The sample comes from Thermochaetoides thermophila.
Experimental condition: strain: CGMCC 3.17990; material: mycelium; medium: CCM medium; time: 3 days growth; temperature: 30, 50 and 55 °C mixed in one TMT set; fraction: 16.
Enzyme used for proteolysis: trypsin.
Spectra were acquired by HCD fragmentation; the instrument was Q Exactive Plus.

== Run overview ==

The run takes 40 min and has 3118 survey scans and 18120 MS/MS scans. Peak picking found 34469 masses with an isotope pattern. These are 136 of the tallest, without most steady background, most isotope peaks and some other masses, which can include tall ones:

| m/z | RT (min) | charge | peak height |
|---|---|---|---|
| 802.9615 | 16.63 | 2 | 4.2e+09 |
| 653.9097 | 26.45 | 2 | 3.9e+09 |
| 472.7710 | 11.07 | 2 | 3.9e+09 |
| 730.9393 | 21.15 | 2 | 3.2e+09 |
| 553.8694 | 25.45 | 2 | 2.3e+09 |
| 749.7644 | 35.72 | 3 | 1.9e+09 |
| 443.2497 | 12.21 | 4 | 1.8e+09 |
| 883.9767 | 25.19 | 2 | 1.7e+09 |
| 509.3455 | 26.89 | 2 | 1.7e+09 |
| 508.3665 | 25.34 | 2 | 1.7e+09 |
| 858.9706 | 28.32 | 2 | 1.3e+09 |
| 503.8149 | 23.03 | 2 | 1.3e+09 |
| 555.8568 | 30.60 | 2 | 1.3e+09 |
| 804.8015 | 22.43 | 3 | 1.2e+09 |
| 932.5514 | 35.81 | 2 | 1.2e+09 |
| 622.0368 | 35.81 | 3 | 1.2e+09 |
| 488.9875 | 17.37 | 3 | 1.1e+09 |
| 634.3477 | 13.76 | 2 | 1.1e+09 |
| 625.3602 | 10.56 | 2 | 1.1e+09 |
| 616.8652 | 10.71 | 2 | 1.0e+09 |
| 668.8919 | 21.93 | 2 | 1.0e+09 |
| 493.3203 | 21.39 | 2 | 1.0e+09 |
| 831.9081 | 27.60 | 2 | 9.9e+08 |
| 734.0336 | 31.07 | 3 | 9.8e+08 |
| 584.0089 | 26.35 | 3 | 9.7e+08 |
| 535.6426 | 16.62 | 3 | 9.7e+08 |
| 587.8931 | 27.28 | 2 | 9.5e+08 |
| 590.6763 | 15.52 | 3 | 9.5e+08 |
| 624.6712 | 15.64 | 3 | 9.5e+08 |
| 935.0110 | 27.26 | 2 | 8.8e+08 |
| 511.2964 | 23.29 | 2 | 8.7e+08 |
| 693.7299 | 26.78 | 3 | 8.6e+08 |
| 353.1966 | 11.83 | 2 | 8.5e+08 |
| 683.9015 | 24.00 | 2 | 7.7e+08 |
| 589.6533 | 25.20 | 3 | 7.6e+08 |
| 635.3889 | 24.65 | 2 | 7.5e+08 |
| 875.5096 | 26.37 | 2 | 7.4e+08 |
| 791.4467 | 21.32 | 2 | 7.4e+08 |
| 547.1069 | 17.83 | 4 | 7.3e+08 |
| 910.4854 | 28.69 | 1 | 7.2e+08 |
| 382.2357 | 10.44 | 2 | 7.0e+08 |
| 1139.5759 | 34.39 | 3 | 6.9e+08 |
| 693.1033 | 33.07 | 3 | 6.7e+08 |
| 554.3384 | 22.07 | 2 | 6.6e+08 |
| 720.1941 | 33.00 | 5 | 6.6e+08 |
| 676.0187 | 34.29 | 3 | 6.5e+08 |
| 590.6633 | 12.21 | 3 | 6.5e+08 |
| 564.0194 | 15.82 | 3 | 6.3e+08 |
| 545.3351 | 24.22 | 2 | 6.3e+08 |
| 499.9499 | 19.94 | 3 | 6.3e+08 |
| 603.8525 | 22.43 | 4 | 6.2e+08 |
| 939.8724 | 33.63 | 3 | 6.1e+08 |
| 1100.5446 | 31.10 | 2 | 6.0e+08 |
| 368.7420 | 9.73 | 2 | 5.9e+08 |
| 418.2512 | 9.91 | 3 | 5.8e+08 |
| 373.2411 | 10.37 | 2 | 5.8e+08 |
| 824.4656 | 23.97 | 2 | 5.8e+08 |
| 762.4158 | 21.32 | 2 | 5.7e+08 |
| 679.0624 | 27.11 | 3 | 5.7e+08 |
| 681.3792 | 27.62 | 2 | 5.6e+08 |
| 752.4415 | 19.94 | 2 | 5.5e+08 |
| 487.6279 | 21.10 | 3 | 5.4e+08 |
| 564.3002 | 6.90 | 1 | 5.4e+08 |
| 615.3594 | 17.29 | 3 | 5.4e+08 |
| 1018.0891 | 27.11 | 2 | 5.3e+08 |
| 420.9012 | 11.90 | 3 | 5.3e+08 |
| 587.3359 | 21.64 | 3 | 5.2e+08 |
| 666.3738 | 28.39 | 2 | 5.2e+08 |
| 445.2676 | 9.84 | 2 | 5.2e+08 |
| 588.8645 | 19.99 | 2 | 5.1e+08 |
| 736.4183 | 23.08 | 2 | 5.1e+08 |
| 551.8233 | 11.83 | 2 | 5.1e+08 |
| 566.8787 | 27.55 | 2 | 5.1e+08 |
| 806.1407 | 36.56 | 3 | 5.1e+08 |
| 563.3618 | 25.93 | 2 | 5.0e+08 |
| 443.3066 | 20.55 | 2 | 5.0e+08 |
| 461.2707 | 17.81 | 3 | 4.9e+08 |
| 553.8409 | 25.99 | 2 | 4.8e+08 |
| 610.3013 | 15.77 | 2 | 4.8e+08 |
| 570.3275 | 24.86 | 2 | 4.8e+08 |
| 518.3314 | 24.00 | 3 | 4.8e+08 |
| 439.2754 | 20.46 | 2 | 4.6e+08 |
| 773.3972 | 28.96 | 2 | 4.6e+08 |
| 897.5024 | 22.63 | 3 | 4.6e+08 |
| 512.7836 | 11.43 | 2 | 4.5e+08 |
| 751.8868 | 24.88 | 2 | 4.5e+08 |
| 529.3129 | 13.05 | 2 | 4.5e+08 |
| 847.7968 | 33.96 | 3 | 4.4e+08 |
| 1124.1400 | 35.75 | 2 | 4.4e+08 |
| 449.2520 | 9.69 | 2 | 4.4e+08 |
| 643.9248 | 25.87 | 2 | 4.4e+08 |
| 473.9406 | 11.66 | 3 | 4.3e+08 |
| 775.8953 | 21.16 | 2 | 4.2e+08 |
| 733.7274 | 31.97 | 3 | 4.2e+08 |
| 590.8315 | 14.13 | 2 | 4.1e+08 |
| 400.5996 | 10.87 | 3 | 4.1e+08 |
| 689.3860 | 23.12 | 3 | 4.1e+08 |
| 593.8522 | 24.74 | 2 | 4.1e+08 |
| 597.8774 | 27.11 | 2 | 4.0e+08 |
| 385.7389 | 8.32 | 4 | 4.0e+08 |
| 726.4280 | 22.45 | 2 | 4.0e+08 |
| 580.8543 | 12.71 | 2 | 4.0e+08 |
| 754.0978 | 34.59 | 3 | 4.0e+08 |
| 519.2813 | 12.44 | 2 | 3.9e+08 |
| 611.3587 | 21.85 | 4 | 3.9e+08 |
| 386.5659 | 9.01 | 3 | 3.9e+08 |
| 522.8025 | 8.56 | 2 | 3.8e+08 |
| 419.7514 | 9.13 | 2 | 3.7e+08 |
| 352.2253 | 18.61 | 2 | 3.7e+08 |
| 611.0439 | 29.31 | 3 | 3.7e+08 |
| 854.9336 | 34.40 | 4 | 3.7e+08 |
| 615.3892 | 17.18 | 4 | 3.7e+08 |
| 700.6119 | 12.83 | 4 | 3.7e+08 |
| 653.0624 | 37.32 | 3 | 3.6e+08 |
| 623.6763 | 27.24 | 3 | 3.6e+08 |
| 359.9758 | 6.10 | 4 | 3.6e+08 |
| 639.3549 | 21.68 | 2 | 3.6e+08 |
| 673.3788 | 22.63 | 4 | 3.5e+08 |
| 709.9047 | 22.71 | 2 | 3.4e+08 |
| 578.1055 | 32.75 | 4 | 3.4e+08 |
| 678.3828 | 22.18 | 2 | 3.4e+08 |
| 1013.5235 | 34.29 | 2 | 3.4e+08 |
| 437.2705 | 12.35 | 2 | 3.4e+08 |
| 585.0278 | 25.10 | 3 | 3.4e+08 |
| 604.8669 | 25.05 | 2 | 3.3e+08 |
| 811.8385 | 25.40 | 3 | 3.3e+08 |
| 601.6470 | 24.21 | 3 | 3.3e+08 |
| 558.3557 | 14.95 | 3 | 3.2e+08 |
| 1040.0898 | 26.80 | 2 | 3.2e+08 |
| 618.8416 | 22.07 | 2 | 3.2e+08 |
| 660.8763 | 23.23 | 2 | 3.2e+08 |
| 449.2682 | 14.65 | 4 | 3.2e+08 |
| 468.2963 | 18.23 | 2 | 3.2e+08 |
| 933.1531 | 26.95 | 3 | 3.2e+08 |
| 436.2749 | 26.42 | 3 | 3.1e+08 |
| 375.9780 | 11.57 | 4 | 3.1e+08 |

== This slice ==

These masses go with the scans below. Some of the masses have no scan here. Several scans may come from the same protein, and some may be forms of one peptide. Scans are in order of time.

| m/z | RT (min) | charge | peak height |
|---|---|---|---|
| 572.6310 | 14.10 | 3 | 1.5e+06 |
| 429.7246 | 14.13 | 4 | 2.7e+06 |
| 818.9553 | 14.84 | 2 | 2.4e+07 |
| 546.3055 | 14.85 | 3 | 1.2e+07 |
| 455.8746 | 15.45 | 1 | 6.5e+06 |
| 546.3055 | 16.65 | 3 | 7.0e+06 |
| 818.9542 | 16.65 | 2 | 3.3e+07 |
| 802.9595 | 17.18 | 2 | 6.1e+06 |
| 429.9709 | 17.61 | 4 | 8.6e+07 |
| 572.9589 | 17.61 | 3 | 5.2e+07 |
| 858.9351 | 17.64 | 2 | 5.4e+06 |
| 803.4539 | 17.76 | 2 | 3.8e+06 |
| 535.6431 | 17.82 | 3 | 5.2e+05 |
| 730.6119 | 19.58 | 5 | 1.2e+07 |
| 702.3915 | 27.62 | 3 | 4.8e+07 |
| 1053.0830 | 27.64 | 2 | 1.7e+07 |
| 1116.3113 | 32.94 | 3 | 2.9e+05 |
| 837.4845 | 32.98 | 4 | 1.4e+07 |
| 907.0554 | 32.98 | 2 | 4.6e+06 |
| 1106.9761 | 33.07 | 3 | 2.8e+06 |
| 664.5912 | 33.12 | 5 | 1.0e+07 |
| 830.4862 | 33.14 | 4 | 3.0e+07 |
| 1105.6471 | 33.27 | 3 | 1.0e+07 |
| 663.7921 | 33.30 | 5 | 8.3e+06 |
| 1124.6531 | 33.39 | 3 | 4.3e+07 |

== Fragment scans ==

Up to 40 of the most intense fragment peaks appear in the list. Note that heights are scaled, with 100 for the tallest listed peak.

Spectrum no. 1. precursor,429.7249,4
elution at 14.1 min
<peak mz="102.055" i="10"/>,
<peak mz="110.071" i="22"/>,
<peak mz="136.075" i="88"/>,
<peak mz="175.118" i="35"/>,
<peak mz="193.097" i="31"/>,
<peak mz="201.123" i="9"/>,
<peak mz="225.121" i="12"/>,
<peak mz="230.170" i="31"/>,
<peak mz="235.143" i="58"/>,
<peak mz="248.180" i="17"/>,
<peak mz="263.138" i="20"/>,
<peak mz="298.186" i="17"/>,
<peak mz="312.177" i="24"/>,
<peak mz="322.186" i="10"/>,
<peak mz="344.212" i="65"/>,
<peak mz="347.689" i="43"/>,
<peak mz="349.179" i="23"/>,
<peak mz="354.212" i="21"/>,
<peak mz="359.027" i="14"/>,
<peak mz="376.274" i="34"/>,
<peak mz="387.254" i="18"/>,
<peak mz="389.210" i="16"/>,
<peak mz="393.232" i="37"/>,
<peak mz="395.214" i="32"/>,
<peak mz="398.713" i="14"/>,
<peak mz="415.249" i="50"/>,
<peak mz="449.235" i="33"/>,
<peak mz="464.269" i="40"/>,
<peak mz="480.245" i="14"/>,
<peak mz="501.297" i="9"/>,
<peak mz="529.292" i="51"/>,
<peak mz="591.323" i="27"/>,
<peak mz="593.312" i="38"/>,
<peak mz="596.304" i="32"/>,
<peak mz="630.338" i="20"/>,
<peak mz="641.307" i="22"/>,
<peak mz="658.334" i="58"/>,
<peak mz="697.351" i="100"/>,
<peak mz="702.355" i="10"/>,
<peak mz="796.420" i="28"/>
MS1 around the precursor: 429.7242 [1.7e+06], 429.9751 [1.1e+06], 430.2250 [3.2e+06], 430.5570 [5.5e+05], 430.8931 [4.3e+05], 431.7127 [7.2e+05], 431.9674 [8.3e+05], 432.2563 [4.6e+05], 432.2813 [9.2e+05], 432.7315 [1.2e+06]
Peptide: [TMT6plex]-NANEVYVTFHHR, probability 0.99
Source protein: Glucoamylase (CTHT_0002240, G0RZA2, Chaetomium thermophilum)
Identified fragments: 102.055 [Imm-E], 110.071 [Imm-H], 136.075 [Imm-Y], 175.118 [y1], 201.123 [internal VT], 225.121 [y3(2+)], 230.170 [cleaved tag], 235.143 [internal VY-CO], 263.138 [internal VY], 312.177 [y2], 344.212 [b1], 349.179 [y5(2+)], 387.254 [a2], 398.713 [y6(2+)], 415.249 [b2], 449.235 [y3], 480.245 [y7(2+)], 501.297 [a3], 529.292 [b3], 596.304 [y4], 630.338 [a4], 641.307 [b4-NH3], 658.334 [b4], 697.351 [y5], 796.420 [y6]

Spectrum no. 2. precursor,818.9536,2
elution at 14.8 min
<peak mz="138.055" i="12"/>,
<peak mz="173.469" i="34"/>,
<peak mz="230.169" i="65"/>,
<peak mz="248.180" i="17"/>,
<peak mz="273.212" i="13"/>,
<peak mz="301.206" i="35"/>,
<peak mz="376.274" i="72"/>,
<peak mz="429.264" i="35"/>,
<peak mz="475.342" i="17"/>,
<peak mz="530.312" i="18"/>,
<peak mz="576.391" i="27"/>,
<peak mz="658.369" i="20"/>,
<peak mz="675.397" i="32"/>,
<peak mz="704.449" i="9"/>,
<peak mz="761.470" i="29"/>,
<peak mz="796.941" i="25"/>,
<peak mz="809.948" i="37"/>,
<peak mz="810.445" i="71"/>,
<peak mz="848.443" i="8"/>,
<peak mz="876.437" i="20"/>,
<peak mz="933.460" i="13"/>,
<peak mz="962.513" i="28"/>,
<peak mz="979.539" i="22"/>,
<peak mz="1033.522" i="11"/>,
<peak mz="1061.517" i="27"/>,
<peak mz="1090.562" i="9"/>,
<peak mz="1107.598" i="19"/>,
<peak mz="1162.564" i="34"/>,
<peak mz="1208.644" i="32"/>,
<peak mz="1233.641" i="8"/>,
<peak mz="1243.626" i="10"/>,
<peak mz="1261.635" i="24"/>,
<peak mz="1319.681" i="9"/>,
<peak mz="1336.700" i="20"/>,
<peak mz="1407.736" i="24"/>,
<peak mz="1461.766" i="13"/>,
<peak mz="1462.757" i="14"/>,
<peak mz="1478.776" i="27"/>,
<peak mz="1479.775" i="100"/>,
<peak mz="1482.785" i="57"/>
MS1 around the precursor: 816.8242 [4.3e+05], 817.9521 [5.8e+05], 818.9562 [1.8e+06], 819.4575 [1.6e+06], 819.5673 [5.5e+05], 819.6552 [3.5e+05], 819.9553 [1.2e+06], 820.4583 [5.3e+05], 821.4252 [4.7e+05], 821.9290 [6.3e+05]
Peptide: [TMT6plex]-AQTQW[Dioxidation]GQTVK[TMT6plex], probability 0.90
Source protein: Glucoamylase (CTHT_0002240, G0RZA2, Chaetomium thermophilum)
Identified fragments: 230.169 [cleaved tag], 273.212 [a1], 301.206 [b1], 376.274 [y1], 429.264 [b2], 475.342 [y2], 530.312 [b3], 576.391 [y3], 658.369 [b4], 704.449 [y4], 761.470 [y5], 809.948 [prec-H2O(2+)], 810.445 [prec-NH3(2+)], 848.443 [a5], 876.437 [b5], 933.460 [b6], 962.513 [y6-NH3], 979.539 [y6], 1033.522 [a7], 1061.517 [b7], 1090.562 [y7-NH3], 1107.598 [y7], 1162.564 [b8], 1208.644 [y8], 1233.641 [a9], 1243.626 [b9-H2O], 1261.635 [b9], 1319.681 [y9-NH3], 1336.700 [y9]

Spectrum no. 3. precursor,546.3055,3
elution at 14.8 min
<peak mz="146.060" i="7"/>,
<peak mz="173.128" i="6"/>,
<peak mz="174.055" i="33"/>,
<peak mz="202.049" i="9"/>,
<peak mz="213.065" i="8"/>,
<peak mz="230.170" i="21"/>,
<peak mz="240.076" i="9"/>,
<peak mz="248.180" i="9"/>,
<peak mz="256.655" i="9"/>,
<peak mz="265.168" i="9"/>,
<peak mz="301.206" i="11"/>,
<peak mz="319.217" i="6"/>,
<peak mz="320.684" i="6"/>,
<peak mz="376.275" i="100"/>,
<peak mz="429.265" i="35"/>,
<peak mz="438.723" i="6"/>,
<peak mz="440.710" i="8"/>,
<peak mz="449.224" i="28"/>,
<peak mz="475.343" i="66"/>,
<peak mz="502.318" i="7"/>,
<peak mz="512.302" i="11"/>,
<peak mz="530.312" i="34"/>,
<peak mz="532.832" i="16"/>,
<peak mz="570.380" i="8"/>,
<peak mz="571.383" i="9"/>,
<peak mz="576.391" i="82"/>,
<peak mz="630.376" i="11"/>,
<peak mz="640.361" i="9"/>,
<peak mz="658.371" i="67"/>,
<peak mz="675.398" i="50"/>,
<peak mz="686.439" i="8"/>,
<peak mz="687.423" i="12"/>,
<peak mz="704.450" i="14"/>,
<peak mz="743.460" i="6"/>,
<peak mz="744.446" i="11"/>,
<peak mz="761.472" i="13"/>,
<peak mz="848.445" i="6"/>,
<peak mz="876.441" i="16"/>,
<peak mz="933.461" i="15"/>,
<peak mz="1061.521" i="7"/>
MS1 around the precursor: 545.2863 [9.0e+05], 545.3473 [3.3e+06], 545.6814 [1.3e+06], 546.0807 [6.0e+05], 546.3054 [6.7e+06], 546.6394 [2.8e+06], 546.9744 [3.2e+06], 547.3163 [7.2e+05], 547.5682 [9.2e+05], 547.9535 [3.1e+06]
The same neutral mass as scan 2, in a different charge state and at about the same time. Shared peaks include that scan's b5, b6, b7, y1, y2, y3, y4 and y5.
Peptide: [TMT6plex]-AQTQW[Dioxidation]GQTVK[TMT6plex], probability 0.90
Source protein: Glucoamylase (CTHT_0002240, G0RZA2, Chaetomium thermophilum)
Identified fragments: 230.170 [cleaved tag], 301.206 [b1], 376.275 [y1], 429.265 [b2], 475.343 [y2], 502.318 [a3], 512.302 [b3-H2O], 530.312 [b3], 576.391 [y3], 630.376 [a4], 640.361 [b4-H2O], 658.371 [b4], 686.439 [y4-H2O], 687.423 [y4-NH3], 704.450 [y4], 743.460 [y5-H2O], 744.446 [y5-NH3], 761.472 [y5], 848.445 [a5], 876.441 [b5], 933.461 [b6], 1061.521 [b7]

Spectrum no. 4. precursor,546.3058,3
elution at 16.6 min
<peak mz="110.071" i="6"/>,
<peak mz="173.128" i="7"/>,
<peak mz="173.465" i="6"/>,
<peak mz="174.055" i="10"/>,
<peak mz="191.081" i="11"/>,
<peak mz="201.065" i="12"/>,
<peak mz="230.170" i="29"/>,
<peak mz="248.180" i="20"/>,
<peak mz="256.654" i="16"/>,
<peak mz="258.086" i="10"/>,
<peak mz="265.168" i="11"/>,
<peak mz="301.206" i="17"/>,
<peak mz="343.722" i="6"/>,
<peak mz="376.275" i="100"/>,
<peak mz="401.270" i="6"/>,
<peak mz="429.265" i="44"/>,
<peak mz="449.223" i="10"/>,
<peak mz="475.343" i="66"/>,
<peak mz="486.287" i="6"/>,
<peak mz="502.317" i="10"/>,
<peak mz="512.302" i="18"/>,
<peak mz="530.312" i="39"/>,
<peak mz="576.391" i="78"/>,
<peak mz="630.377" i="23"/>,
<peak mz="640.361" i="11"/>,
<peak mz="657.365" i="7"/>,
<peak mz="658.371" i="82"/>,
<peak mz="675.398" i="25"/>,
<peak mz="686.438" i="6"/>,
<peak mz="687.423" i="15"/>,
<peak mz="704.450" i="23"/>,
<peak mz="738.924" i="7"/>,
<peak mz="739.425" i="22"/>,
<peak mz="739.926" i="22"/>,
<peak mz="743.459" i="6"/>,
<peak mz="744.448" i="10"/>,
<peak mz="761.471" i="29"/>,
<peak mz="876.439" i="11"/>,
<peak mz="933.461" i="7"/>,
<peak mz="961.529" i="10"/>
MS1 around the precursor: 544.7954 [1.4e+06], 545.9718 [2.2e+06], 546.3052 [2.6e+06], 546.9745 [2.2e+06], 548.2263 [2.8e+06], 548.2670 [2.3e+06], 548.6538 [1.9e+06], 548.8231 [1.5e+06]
Same precursor as scan 3, but 2 min later. Shared peaks include that scan's b4, b5, b6, y1, y2, y3, y4 and y5.
Peptide: [TMT6plex]-AQTQW[Dioxidation]GQTVK[TMT6plex], probability 0.90
Source protein: Glucoamylase (CTHT_0002240, G0RZA2, Chaetomium thermophilum)
Identified fragments: 230.170 [cleaved tag], 301.206 [b1], 343.722 [y4-H2O(2+)], 376.275 [y1], 401.270 [a2], 429.265 [b2], 475.343 [y2], 502.317 [a3], 512.302 [b3-H2O], 530.312 [b3], 576.391 [y3], 630.377 [a4], 640.361 [b4-H2O], 658.371 [b4], 686.438 [y4-H2O], 687.423 [y4-NH3], 704.450 [y4], 743.459 [y5-H2O], 744.448 [y5-NH3], 761.471 [y5], 876.439 [b5], 933.461 [b6], 961.529 [y6-H2O]

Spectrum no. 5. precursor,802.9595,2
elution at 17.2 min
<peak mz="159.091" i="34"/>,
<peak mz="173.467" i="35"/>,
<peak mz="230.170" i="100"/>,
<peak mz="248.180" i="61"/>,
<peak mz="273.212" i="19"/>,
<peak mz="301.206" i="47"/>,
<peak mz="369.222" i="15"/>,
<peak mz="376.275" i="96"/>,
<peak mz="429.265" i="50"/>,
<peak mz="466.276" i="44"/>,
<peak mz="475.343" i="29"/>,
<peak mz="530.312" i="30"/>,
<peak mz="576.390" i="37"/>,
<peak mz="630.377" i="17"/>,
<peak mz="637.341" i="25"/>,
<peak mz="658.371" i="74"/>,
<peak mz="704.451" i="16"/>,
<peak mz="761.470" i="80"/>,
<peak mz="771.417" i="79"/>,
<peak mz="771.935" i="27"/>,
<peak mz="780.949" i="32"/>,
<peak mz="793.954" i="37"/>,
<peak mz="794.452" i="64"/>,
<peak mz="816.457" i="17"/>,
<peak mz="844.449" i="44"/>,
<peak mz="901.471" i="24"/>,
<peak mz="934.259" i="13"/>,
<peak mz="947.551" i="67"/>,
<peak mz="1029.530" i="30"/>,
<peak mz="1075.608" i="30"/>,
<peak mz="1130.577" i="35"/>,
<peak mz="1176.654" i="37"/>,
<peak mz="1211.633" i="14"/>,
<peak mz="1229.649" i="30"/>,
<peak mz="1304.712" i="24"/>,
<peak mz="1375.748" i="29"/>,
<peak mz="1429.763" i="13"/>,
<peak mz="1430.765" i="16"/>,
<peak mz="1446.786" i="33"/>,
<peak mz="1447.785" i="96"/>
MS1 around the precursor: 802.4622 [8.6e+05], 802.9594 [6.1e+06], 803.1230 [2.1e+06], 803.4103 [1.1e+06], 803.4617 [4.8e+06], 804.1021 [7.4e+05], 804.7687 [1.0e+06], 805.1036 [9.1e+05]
Against scan 2, the neutral mass is about 31.99 Da lighter. Recurring here: that scan's b2, b3, b4, y1, y2, y3, y4 and y5. Moved by the same mass: that scan's b5 to 844.449, b6 to 901.471, b7 to 1029.530, b8 to 1130.577, b9 to 1229.649.
Peptide: [TMT6plex]-AQTQWGQTVK[TMT6plex], probability 0.99
Source protein: Glucoamylase (CTHT_0002240, G0RZA2, Chaetomium thermophilum)
Identified fragments: 159.091 [Imm-W], 230.170 [cleaved tag], 273.212 [a1], 301.206 [b1], 376.275 [y1], 429.265 [b2], 475.343 [y2], 530.312 [b3], 576.390 [y3], 630.377 [a4], 658.371 [b4], 704.451 [y4], 761.470 [y5], 793.954 [prec-H2O(2+)], 794.452 [prec-NH3(2+)], 816.457 [a5], 844.449 [b5], 901.471 [b6], 947.551 [y6], 1029.530 [b7], 1075.608 [y7], 1130.577 [b8], 1176.654 [y8], 1211.633 [b9-H2O], 1229.649 [b9], 1304.712 [y9]

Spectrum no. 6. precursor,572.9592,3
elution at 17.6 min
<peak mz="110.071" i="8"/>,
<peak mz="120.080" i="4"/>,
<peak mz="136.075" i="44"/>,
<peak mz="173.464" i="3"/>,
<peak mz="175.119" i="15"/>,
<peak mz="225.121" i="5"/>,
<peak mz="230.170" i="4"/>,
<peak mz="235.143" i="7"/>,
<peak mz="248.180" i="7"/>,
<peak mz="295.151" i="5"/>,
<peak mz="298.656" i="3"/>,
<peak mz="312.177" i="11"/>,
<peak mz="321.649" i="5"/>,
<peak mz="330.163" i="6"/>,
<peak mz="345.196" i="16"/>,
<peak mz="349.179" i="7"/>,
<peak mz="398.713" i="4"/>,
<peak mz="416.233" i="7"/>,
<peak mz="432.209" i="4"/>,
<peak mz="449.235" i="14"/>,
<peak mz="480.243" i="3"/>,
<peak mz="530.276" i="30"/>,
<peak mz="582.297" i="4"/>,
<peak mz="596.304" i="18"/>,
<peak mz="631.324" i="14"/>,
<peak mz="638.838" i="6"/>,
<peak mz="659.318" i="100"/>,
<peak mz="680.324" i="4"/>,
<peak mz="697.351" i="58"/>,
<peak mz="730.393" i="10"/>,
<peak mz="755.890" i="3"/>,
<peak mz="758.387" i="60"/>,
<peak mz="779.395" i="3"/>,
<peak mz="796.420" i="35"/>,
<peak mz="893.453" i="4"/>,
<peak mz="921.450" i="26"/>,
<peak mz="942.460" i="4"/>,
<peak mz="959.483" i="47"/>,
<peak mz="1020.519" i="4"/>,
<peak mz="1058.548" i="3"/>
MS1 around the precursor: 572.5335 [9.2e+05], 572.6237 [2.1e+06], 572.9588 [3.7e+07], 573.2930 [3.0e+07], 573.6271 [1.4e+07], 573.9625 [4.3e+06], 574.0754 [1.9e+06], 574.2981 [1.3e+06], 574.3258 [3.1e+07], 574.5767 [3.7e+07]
Against scan 1, the neutral mass is about 0.99 Da heavier. Recurring here: scan 1's y3, y3(2+), y4, y5, y5(2+), y6, y6(2+) and y7(2+). Shifted by that mass: that scan's b1 to 345.196, b2 to 416.233, b3 to 530.276, b4 to 659.318.
Peptide: [TMT6plex]-N[Deamidated]ANEVYVTFHHR, probability 0.99
Source protein: Glucoamylase (CTHT_0002240, G0RZA2, Chaetomium thermophilum)
Identified fragments: 110.071 [Imm-H], 120.080 [Imm-F], 136.075 [Imm-Y], 175.119 [y1], 225.121 [y3(2+)], 230.170 [cleaved tag], 295.151 [y2-NH3], 298.656 [y4(2+)], 312.177 [y2], 345.196 [b1], 349.179 [y5(2+)], 398.713 [y6(2+)], 416.233 [b2], 432.209 [y3-NH3], 449.235 [y3], 480.243 [y7(2+)], 530.276 [b3], 596.304 [y4], 631.324 [a4], 659.318 [b4], 680.324 [y5-NH3], 697.351 [y5], 730.393 [a5], 758.387 [b5], 779.395 [y6-NH3], 796.420 [y6], 893.453 [a6], 921.450 [b6], 942.460 [y7-NH3], 959.483 [y7], 1020.519 [b7], 1058.548 [y8]

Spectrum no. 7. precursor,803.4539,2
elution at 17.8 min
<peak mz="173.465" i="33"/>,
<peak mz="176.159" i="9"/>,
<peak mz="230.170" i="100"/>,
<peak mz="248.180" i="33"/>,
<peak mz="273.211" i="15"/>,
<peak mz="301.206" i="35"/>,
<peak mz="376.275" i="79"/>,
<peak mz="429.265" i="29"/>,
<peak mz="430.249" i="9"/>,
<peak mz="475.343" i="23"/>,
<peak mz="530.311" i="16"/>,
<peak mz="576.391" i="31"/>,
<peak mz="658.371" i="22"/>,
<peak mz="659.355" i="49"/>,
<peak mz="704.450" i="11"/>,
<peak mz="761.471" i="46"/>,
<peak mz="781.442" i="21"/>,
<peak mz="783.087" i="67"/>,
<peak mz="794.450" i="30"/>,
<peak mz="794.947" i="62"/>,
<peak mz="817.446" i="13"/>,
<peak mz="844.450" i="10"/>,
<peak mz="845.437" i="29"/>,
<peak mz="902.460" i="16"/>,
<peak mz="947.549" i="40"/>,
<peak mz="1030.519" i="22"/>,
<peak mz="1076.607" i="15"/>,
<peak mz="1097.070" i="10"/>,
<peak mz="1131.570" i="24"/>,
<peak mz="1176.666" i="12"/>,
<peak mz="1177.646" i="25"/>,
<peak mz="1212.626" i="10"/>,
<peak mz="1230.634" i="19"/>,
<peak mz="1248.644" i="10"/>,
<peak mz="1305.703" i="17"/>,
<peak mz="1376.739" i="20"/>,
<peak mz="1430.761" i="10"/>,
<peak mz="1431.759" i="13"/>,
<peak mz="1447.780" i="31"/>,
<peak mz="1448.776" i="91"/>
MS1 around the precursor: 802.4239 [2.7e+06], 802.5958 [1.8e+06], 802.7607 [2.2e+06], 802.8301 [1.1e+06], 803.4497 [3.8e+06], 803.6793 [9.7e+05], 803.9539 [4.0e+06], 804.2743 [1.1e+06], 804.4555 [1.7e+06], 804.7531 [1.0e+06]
Relative to scan 5, the neutral mass is about 0.99 Da heavier. The peaks in common include that scan's b2, b3, y1, y2, y3, y4, y5 and y6. Moved by the same mass: scan 5's b4 to 659.355, b5 to 845.437, b6 to 902.460, b7 to 1030.519, b8 to 1131.570.
Peptide: [TMT6plex]-AQTQ[Deamidated]WGQTVK[TMT6plex], probability 0.99
Source protein: Glucoamylase (CTHT_0002240, G0RZA2, Chaetomium thermophilum)
Identified fragments: 230.170 [cleaved tag], 273.211 [a1], 301.206 [b1], 376.275 [y1], 429.265 [b2], 475.343 [y2], 530.311 [b3], 576.391 [y3], 659.355 [b4], 704.450 [y4], 761.471 [y5], 794.450 [prec-H2O(2+)], 794.947 [prec-NH3(2+)], 817.446 [a5], 845.437 [b5], 902.460 [b6], 947.549 [y6], 1030.519 [b7], 1076.607 [y7], 1131.570 [b8], 1177.646 [y8], 1212.626 [b9-H2O], 1230.634 [b9], 1305.703 [y9]

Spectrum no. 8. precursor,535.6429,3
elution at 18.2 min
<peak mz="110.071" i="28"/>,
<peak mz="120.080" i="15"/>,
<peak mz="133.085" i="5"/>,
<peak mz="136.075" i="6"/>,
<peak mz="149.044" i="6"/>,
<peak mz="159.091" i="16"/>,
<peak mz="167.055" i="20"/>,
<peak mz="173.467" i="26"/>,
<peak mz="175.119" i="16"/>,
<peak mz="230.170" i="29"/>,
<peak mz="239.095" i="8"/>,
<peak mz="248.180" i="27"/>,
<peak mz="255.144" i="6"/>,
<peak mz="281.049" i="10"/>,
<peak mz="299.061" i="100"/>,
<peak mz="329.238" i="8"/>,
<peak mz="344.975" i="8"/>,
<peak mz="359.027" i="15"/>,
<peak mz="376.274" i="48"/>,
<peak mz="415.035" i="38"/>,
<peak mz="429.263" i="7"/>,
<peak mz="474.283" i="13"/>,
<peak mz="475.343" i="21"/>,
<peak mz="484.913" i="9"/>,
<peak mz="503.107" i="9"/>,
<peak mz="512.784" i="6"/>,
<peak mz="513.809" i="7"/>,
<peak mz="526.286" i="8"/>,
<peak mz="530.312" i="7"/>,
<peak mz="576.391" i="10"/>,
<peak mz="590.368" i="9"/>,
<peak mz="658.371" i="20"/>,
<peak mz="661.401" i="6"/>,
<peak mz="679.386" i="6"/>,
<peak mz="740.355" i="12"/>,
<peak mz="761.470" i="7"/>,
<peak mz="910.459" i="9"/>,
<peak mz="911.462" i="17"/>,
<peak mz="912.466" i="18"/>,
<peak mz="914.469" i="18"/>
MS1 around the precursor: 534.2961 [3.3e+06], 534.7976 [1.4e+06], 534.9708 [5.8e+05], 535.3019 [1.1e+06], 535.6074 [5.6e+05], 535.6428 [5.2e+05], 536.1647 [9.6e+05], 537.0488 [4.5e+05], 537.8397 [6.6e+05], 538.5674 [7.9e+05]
The same neutral mass as scan 5, in a different charge state. The peaks in common include scan 5's b2, b3, b4, y1, y2, y3 and y5.
Peptide: [TMT6plex]-AQTQWGQTVK[TMT6plex], probability 0.99
Source protein: Glucoamylase (CTHT_0002240, G0RZA2, Chaetomium thermophilum)
Identified fragments: 159.091 [Imm-W], 230.170 [cleaved tag], 376.274 [y1], 429.263 [b2], 474.283 [y6(2+)], 475.343 [y2], 530.312 [b3], 576.391 [y3], 658.371 [b4], 761.470 [y5]

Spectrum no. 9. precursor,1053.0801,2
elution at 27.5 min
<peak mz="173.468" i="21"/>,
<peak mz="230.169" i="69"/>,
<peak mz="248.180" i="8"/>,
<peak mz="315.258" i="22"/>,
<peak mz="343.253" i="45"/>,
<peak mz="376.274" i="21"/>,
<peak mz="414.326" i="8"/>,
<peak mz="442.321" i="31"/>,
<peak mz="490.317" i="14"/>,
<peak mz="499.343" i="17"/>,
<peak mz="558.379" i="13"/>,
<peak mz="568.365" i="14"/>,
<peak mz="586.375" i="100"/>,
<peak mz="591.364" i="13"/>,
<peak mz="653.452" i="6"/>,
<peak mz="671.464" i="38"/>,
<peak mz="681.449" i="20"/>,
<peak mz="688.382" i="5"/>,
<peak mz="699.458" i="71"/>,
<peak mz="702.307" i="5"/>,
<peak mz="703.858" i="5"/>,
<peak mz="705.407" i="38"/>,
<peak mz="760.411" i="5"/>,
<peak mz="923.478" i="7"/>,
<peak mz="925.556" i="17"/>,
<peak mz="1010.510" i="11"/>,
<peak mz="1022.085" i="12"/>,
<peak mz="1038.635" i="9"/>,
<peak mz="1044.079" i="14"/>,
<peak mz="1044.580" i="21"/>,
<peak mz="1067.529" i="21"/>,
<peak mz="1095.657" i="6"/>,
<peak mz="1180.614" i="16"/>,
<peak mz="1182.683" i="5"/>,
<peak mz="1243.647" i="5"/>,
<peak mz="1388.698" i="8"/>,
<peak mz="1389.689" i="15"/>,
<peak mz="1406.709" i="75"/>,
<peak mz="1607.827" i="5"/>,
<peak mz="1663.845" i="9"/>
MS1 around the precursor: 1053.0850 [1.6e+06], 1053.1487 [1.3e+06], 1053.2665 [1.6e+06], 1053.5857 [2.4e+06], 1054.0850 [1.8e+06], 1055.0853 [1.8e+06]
Peptide: [TMT6plex]-LVGSIPELGSW[Dioxidation]NTNK[TMT6plex], probability 0.90
Source protein: Glucoamylase (CTHT_0002240, G0RZA2, Chaetomium thermophilum)
Identified fragments: 230.169 [cleaved tag], 315.258 [a1], 343.253 [b1], 376.274 [y1], 414.326 [a2], 442.321 [b2], 490.317 [y2], 499.343 [b3], 558.379 [a4], 568.365 [b4-H2O], 586.375 [b4], 591.364 [y3], 671.464 [a5], 681.449 [b5-H2O], 688.382 [y4-NH3], 699.458 [b5], 702.307 [internal PELGSW[Dioxidation]], 703.858 [y10(2+)], 705.407 [y4], 923.478 [y5], 925.556 [b7], 1010.510 [y6], 1038.635 [b8], 1044.079 [prec-H2O(2+)], 1044.580 [prec-H2O(2+)+i], 1067.529 [y7], 1095.657 [b9], 1180.614 [y8], 1182.683 [b10], 1388.698 [y10-H2O], 1389.689 [y10-NH3], 1406.709 [y10], 1663.845 [y13]

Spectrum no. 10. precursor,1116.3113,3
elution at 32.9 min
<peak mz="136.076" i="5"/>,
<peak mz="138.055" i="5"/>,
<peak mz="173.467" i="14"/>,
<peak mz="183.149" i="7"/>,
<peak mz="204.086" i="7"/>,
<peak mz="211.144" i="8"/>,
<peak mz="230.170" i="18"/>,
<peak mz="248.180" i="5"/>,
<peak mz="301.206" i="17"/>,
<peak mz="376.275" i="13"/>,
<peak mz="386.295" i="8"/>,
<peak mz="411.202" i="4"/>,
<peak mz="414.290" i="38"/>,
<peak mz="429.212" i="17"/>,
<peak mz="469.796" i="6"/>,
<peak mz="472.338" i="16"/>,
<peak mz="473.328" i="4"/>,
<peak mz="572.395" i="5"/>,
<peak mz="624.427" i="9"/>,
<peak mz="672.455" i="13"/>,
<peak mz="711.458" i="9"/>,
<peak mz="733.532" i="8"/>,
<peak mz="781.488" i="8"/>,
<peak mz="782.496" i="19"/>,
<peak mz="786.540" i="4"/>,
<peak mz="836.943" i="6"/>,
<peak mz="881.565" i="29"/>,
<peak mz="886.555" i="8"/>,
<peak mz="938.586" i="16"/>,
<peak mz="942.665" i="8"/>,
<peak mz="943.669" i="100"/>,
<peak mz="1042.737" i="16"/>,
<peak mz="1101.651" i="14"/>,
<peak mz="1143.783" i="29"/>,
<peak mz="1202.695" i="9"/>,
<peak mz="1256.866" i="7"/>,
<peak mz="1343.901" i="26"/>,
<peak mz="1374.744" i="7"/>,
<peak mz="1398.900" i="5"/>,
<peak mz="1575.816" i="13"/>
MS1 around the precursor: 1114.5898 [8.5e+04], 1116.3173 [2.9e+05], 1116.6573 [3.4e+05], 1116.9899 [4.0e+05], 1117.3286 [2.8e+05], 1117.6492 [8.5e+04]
Peptide: [TMT6plex]-AIPLSAVGYTGDSNPLW[Dioxidation]SITVPLK[TMT6plex]K[TMT6plex], probability 0.90
Source protein: Glucoamylase (CTHT_0002240, G0RZA2, Chaetomium thermophilum)
Identified fragments: 136.076 [Imm-Y], 183.149 [internal IP-CO], 211.144 [internal IP], 230.170 [cleaved tag], 301.206 [b1], 376.275 [y1], 386.295 [a2], 414.290 [b2], 429.212 [internal PLW[Dioxidation]], 472.338 [y4(2+)], 572.395 [y6(2+)], 624.427 [b4], 672.455 [y8(2+)], 711.458 [b5], 733.532 [y2], 781.488 [y9(2+)], 782.496 [b6], 881.565 [b7], 886.555 [y11(2+)], 938.586 [b8], 943.669 [y4], 1042.737 [y5], 1101.651 [b9], 1143.783 [y6], 1202.695 [b10], 1256.866 [y7], 1343.901 [y8], 1374.744 [b12], 1575.816 [b14]

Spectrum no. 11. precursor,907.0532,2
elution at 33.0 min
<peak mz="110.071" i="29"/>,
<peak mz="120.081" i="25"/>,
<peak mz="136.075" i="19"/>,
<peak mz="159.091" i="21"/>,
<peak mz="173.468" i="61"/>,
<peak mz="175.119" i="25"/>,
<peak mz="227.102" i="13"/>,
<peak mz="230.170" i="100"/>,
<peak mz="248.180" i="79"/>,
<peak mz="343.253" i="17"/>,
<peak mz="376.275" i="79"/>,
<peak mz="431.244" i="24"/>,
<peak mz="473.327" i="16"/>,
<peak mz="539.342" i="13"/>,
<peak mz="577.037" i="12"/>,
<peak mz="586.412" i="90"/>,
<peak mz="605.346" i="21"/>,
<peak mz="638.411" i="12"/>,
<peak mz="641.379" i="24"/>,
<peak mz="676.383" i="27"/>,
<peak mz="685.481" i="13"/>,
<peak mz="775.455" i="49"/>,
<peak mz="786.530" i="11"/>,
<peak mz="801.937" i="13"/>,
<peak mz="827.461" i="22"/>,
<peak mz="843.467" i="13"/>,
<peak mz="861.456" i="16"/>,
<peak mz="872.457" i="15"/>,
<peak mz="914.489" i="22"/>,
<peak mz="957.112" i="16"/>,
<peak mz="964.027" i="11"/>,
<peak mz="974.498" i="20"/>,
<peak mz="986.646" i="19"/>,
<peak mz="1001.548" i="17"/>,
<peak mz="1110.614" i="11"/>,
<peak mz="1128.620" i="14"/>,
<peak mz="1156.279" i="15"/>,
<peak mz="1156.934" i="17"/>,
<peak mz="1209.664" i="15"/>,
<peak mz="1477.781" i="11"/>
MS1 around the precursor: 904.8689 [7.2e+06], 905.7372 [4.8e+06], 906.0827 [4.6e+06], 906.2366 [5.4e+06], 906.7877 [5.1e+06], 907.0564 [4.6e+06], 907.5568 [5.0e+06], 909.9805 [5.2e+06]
Peptide: [TMT6plex]-SNPLWSITVPLK[TMT6plex], probability 0.99
Source protein: Glucoamylase (CTHT_0002240, G0RZA2, Chaetomium thermophilum)
Identified fragments: 159.091 [Imm-W], 230.170 [cleaved tag], 376.275 [y1], 431.244 [b2], 586.412 [y3], 641.379 [b4], 685.481 [y4], 786.530 [y5], 827.461 [b5], 914.489 [b6], 986.646 [y7], 1110.614 [b8-H2O], 1128.620 [b8]

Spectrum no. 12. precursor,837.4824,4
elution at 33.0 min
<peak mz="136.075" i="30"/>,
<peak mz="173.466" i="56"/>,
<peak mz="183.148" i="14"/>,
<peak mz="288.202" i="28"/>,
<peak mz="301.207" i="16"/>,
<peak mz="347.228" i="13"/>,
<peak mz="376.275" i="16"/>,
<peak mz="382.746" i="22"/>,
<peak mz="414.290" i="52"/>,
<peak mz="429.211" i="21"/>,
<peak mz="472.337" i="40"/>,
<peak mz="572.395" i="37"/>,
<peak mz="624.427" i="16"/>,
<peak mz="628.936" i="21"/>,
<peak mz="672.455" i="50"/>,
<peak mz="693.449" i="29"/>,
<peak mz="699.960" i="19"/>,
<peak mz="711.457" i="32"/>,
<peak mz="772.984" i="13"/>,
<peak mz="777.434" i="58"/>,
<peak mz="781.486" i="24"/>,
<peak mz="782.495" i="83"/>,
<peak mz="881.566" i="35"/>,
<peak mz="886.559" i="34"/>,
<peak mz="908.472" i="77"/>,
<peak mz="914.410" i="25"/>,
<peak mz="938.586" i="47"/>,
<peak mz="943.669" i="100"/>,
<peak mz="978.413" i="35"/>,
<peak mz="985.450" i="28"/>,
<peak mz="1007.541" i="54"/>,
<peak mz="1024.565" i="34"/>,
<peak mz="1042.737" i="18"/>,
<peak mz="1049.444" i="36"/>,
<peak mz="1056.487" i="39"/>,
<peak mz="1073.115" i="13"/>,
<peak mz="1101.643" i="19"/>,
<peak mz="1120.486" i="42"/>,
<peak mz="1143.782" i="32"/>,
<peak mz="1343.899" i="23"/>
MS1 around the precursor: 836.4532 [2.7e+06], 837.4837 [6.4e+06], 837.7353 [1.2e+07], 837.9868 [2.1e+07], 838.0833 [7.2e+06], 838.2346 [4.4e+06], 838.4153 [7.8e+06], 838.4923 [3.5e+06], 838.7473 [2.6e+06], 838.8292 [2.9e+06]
The same neutral mass as scan 10, at another charge and at about the same time. The peaks in common include that scan's y4(2+), y5, y6, y6(2+), y8, y8(2+), y9(2+) and y11(2+).
Peptide: [TMT6plex]-AIPLSAVGYTGDSNPLW[Dioxidation]SITVPLK[TMT6plex]K[TMT6plex], probability 0.90
Source protein: Glucoamylase (CTHT_0002240, G0RZA2, Chaetomium thermophilum)
Identified fragments: 136.075 [Imm-Y], 301.207 [b1], 376.275 [y1], 414.290 [b2], 429.211 [internal PLW[Dioxidation]], 472.337 [y4(2+)], 572.395 [y6(2+)], 624.427 [b4], 628.936 [y7(2+)], 672.455 [y8(2+)], 693.449 [b5-H2O], 711.457 [b5], 781.486 [y9(2+)], 782.495 [b6], 881.566 [b7], 886.559 [y11(2+)], 938.586 [b8], 943.669 [y4], 1042.737 [y5], 1073.115 [y15(2+)], 1101.643 [b9], 1143.782 [y6], 1343.899 [y8]

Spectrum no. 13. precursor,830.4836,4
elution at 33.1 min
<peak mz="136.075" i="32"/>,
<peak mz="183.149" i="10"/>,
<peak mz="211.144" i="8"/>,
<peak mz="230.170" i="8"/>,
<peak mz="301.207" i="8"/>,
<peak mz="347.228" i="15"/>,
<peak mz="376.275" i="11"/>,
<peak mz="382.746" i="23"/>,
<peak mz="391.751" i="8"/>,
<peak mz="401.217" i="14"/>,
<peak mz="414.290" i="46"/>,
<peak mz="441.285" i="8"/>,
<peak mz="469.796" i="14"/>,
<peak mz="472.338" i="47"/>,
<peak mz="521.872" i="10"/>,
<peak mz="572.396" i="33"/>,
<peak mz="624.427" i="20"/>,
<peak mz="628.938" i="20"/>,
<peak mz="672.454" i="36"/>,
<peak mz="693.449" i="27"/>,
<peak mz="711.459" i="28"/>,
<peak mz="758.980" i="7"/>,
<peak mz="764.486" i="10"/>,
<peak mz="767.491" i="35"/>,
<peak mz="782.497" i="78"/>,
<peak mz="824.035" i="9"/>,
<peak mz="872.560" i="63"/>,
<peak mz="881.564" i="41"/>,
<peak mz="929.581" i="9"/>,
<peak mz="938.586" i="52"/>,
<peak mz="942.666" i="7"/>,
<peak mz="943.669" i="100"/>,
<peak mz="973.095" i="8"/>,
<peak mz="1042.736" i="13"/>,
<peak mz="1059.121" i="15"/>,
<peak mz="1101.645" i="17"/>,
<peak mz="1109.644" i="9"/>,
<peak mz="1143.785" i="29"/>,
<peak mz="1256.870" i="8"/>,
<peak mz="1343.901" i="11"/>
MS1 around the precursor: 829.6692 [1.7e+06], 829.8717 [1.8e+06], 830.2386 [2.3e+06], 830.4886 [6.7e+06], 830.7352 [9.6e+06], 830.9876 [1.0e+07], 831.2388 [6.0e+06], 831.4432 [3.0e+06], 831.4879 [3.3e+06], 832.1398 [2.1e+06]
Against scan 12, this peptide measures about 28.00 Da lighter. Shared peaks include scan 12's y4, y4(2+), y5, y6, y6(2+), y7(2+), y8 and y8(2+). Moved by the same mass, divided by the ion's charge: that scan's y9(2+) to 767.491, y11(2+) to 872.560, y15(2+) to 1059.121.
Peptide: [TMT6plex]-AIPLSAVGYTGDSNPLW[Trp->Kynurenin]SITVPLK[TMT6plex]K[TMT6plex], probability 0.90
Source protein: Glucoamylase (CTHT_0002240, G0RZA2, Chaetomium thermophilum)
Identified fragments: 136.075 [Imm-Y], 183.149 [internal IP-CO], 211.144 [internal IP], 230.170 [cleaved tag], 301.207 [b1], 376.275 [y1], 401.217 [internal PLW[Trp->Kynurenin]], 414.290 [b2], 472.338 [y4(2+)], 521.872 [y5(2+)], 572.396 [y6(2+)], 624.427 [b4], 628.938 [y7(2+)], 672.454 [y8(2+)], 693.449 [b5-H2O], 711.459 [b5], 758.980 [y9-NH3(2+)], 764.486 [b6-H2O], 767.491 [y9(2+)], 782.497 [b6], 824.035 [y10(2+)], 872.560 [y11(2+)], 881.564 [b7], 929.581 [y12(2+)], 938.586 [b8], 943.669 [y4], 973.095 [y13(2+)], 1042.736 [y5], 1059.121 [y15(2+)], 1101.645 [b9], 1109.644 [y16(2+)], 1143.785 [y6], 1256.870 [y7], 1343.901 [y8]

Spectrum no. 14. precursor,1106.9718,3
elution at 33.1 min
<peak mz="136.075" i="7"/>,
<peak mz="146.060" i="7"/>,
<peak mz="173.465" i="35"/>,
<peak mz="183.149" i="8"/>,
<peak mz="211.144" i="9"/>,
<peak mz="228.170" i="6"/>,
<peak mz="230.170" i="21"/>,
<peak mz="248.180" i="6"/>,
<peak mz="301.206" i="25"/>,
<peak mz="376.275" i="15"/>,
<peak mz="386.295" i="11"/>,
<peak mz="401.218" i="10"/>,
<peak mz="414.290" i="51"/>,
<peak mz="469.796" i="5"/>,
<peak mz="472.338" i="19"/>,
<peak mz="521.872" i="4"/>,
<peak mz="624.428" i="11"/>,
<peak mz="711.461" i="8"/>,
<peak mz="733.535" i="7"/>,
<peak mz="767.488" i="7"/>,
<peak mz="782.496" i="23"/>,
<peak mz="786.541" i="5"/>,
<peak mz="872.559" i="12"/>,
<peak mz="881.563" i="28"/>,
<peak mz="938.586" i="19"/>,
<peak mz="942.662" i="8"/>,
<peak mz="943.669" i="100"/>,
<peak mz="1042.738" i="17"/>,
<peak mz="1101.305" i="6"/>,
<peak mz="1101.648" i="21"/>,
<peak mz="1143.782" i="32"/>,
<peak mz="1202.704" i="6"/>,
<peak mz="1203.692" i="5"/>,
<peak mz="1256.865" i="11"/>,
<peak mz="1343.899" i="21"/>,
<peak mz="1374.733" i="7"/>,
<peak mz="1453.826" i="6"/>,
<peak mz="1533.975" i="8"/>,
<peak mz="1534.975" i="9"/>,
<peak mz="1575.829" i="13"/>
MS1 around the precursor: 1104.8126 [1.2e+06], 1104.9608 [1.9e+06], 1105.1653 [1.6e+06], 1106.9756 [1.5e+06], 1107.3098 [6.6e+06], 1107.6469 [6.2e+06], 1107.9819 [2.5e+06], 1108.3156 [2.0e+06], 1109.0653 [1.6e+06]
Same neutral mass as scan 13, in a different charge state and at about the same time. The peaks in common include scan 13's y4(2+), y5, y5(2+), y6, y7, y8, y9(2+) and y11(2+).
Peptide: [TMT6plex]-AIPLSAVGYTGDSNPLW[Trp->Kynurenin]SITVPLK[TMT6plex]K[TMT6plex], probability 0.90
Source protein: Glucoamylase (CTHT_0002240, G0RZA2, Chaetomium thermophilum)
Identified fragments: 136.075 [Imm-Y], 183.149 [internal IP-CO], 211.144 [internal IP], 230.170 [cleaved tag], 301.206 [b1], 376.275 [y1], 386.295 [a2], 401.218 [internal PLW[Trp->Kynurenin]], 414.290 [b2], 472.338 [y4(2+)], 521.872 [y5(2+)], 624.428 [b4], 711.461 [b5], 733.535 [y2], 767.488 [y9(2+)], 782.496 [b6], 872.559 [y11(2+)], 881.563 [b7], 938.586 [b8], 943.669 [y4], 1042.738 [y5], 1101.305 [prec-NH3(3+)], 1101.648 [b9], 1143.782 [y6], 1202.704 [b10], 1256.865 [y7], 1343.899 [y8], 1374.733 [b12], 1533.975 [y9], 1534.975 [y9+i], 1575.829 [b14]

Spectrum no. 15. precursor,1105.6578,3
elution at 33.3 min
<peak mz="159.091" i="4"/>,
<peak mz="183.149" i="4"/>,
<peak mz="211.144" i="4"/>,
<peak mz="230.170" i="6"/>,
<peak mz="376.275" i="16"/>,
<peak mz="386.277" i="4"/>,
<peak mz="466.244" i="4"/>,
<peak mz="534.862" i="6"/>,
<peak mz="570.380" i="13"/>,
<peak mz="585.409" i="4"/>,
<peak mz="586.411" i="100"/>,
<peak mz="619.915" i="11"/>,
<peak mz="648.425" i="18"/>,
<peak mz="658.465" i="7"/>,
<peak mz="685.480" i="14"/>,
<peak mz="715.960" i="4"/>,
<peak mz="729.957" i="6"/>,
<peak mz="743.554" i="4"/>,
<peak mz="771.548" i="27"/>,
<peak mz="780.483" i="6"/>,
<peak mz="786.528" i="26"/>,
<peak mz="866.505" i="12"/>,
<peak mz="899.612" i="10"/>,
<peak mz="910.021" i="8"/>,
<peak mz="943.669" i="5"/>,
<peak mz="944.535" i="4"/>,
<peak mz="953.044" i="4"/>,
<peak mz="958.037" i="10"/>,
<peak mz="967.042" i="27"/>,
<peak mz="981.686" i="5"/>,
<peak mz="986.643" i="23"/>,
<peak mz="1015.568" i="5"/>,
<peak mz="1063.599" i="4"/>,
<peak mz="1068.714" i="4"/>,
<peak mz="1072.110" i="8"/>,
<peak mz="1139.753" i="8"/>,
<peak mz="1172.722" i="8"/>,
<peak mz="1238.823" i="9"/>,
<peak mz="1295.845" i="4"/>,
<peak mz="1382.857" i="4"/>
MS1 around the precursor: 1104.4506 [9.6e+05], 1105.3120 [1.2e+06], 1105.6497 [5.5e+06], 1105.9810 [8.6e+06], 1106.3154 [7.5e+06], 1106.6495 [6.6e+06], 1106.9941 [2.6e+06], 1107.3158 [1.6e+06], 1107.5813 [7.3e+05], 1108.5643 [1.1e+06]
Compared with scan 11, the neutral mass is about 1501.86 Da heavier. The peaks in common include that scan's y1, y3, y4, y5 and y7.
Peptide: [TMT6plex]-K[TMT6plex]AIPLSAVGYTGDSNPLWSITVPLK[TMT6plex], probability 0.90
Source protein: Glucoamylase (CTHT_0002240, G0RZA2, Chaetomium thermophilum)
Identified fragments: 159.091 [Imm-W], 183.149 [internal IP-CO], 211.144 [internal IP], 230.170 [cleaved tag], 376.275 [y1], 386.277 [b3(2+)], 534.862 [b6(2+)], 570.380 [b7(2+)], 586.411 [y3], 619.915 [b8(2+)], 648.425 [b9(2+)], 658.465 [b2], 685.480 [y4], 729.957 [b10(2+)], 743.554 [a3], 771.548 [b3], 780.483 [b11(2+)], 786.528 [y5], 866.505 [b13(2+)], 899.612 [y6], 910.021 [b14(2+)], 958.037 [b15-H2O(2+)], 967.042 [b15(2+)], 981.686 [b5], 986.643 [y7], 1015.568 [b16(2+)], 1063.599 [b17-NH3(2+)], 1068.714 [b6], 1072.110 [b17(2+)], 1139.753 [b7], 1172.722 [y8], 1238.823 [b8], 1295.845 [b9], 1382.857 [y10]

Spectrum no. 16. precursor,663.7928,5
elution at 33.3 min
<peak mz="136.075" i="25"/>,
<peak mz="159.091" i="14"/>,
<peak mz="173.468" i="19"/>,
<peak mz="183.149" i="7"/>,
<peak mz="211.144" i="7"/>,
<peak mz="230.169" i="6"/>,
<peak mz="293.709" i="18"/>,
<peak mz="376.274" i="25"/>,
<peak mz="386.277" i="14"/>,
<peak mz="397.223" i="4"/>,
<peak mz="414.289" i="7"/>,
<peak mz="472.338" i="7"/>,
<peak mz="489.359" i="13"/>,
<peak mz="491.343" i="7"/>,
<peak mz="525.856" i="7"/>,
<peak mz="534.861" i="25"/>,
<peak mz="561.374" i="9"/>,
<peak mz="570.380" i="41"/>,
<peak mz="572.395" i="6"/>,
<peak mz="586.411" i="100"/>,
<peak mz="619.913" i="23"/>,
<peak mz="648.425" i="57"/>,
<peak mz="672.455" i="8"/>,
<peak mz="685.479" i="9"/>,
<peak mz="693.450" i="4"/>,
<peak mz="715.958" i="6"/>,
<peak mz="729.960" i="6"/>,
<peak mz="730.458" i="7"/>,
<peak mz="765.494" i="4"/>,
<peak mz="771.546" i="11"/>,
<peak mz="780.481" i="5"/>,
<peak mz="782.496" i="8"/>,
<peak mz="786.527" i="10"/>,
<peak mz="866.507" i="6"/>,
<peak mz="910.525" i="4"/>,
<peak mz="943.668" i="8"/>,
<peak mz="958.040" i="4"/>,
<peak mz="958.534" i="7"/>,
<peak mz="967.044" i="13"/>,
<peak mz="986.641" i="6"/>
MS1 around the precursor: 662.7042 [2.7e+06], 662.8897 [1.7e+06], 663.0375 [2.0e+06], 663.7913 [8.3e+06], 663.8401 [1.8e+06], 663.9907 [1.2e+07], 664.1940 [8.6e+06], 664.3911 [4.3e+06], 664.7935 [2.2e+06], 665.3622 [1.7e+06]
Against scan 14, this peptide measures about 3.97 Da lighter. The peaks in common include that scan's b2, b6, y1, y4 and y4(2+). Shifted by that mass, divided by the ion's charge: that scan's y9(2+) to 765.494.
Peptide: [TMT6plex]-AIPLSAVGYTGDSNPLWSITVPLK[TMT6plex]K[TMT6plex], probability 0.90
Source protein: Glucoamylase (CTHT_0002240, G0RZA2, Chaetomium thermophilum)
Identified fragments: 136.075 [Imm-Y], 159.091 [Imm-W], 230.169 [cleaved tag], 376.274 [y1], 397.223 [internal PLW], 414.289 [b2], 472.338 [y4(2+)], 572.395 [y6(2+)], 672.455 [y8(2+)], 693.450 [b5-H2O], 765.494 [y9(2+)], 782.496 [b6], 943.668 [y4]

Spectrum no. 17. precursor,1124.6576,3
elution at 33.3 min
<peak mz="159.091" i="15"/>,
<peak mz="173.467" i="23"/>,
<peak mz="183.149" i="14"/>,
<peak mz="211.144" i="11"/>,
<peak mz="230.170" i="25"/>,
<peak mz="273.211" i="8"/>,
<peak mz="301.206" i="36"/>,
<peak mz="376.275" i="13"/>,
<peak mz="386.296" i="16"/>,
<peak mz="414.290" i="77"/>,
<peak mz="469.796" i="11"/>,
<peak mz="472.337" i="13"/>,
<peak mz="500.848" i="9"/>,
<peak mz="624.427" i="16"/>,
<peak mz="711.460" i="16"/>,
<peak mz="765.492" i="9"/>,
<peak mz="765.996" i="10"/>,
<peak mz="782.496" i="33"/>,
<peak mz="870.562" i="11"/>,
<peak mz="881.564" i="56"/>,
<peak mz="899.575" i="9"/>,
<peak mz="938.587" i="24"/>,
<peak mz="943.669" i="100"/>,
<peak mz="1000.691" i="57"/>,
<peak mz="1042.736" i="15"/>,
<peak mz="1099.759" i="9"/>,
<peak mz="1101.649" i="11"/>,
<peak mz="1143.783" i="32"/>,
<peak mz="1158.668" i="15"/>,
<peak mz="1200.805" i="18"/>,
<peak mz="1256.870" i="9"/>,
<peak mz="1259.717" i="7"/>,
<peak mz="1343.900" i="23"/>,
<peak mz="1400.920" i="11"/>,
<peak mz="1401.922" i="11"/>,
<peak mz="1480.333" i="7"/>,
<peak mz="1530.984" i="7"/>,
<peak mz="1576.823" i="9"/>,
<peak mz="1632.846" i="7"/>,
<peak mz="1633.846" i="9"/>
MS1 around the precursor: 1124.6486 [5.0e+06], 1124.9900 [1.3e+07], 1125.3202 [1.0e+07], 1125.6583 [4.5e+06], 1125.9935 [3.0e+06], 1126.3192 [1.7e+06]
Relative to scan 16, the neutral mass is about 57.02 Da heavier. Recurring here: scan 16's b2, b6, y1, y4, y4(2+) and y9(2+).
Peptide: [TMT6plex]-AIPLSAVGYTGD[Carbamidomethyl]SNPLWSITVPLK[TMT6plex]K[TMT6plex], probability 0.65
Source protein: Glucoamylase (CTHT_0002240, G0RZA2, Chaetomium thermophilum), if the peptide is right
Identified fragments: 159.091 [Imm-W], 183.149 [internal IP-CO], 211.144 [internal IP], 230.170 [cleaved tag], 273.211 [a1], 301.206 [b1], 376.275 [y1], 386.296 [a2], 414.290 [b2], 472.337 [y4(2+)], 624.427 [b4], 711.460 [b5], 765.492 [y9(2+)], 765.996 [y9(2+)+i], 782.496 [b6], 870.562 [y11(2+)], 881.564 [b7], 938.587 [b8], 943.669 [y4], 1042.736 [y5], 1101.649 [b9], 1143.783 [y6], 1256.870 [y7], 1259.717 [b11], 1343.900 [y8], 1632.846 [b14], 1633.846 [b14+i]

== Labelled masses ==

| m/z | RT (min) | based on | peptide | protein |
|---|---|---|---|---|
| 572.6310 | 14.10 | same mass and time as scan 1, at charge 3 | [TMT6plex]-NANEVYVTFHHR | Glucoamylase (G0RZA2) |
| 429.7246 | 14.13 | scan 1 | [TMT6plex]-NANEVYVTFHHR | Glucoamylase (G0RZA2) |
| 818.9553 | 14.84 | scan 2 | [TMT6plex]-AQTQW[Dioxidation]GQTVK[TMT6plex] | Glucoamylase (G0RZA2) |
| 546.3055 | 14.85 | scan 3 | [TMT6plex]-AQTQW[Dioxidation]GQTVK[TMT6plex] | Glucoamylase (G0RZA2) |
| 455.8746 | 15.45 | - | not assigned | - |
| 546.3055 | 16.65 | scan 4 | [TMT6plex]-AQTQW[Dioxidation]GQTVK[TMT6plex] | Glucoamylase (G0RZA2) |
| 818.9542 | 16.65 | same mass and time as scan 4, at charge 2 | [TMT6plex]-AQTQW[Dioxidation]GQTVK[TMT6plex] | Glucoamylase (G0RZA2) |
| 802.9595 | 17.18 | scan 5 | [TMT6plex]-AQTQWGQTVK[TMT6plex] | Glucoamylase (G0RZA2) |
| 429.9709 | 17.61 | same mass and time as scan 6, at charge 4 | [TMT6plex]-N[Deamidated]ANEVYVTFHHR | Glucoamylase (G0RZA2) |
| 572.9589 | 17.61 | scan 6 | [TMT6plex]-N[Deamidated]ANEVYVTFHHR | Glucoamylase (G0RZA2) |
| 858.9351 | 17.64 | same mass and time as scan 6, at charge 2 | [TMT6plex]-N[Deamidated]ANEVYVTFHHR | Glucoamylase (G0RZA2) |
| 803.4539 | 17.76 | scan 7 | [TMT6plex]-AQTQ[Deamidated]WGQTVK[TMT6plex] | Glucoamylase (G0RZA2) |
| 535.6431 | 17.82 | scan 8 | [TMT6plex]-AQTQWGQTVK[TMT6plex] | Glucoamylase (G0RZA2) |
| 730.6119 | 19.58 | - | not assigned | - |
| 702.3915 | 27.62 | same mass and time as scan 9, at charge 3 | [TMT6plex]-LVGSIPELGSW[Dioxidation]NTNK[TMT6plex] | Glucoamylase (G0RZA2) |
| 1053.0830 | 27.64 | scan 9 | [TMT6plex]-LVGSIPELGSW[Dioxidation]NTNK[TMT6plex] | Glucoamylase (G0RZA2) |
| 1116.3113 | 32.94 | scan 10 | [TMT6plex]-AIPLSAVGYTGDSNPLW[Dioxidation]SITVPLK[TMT6plex]K[TMT6plex] | Glucoamylase (G0RZA2) |
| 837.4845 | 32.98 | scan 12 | [TMT6plex]-AIPLSAVGYTGDSNPLW[Dioxidation]SITVPLK[TMT6plex]K[TMT6plex] | Glucoamylase (G0RZA2) |
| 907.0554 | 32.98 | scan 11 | [TMT6plex]-SNPLWSITVPLK[TMT6plex] | Glucoamylase (G0RZA2) |
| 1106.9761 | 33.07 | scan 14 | [TMT6plex]-AIPLSAVGYTGDSNPLW[Trp->Kynurenin]SITVPLK[TMT6plex]K[TMT6plex] | Glucoamylase (G0RZA2) |
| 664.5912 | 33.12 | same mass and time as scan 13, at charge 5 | [TMT6plex]-AIPLSAVGYTGDSNPLW[Trp->Kynurenin]SITVPLK[TMT6plex]K[TMT6plex] | Glucoamylase (G0RZA2) |
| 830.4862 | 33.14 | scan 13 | [TMT6plex]-AIPLSAVGYTGDSNPLW[Trp->Kynurenin]SITVPLK[TMT6plex]K[TMT6plex] | Glucoamylase (G0RZA2) |
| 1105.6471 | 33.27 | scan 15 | [TMT6plex]-K[TMT6plex]AIPLSAVGYTGDSNPLWSITVPLK[TMT6plex] | Glucoamylase (G0RZA2) |
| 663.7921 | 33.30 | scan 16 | [TMT6plex]-AIPLSAVGYTGDSNPLWSITVPLK[TMT6plex]K[TMT6plex] | Glucoamylase (G0RZA2) |
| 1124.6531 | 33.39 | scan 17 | [TMT6plex]-AIPLSAVGYTGD[Carbamidomethyl]SNPLWSITVPLK[TMT6plex]K[TMT6plex] (uncertain) | Glucoamylase (G0RZA2), if the peptide is right |

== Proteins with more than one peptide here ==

- Scans 1, 2, 3, 4, 5, 6, 7, 8, 9, 10, 11, 12, 13, 14, 15 and 16: 6 peptides of Glucoamylase (CTHT_0002240, G0RZA2, Chaetomium thermophilum). These scans cover residues 561-622 of its 667 residues. Scan 17 may belong here too.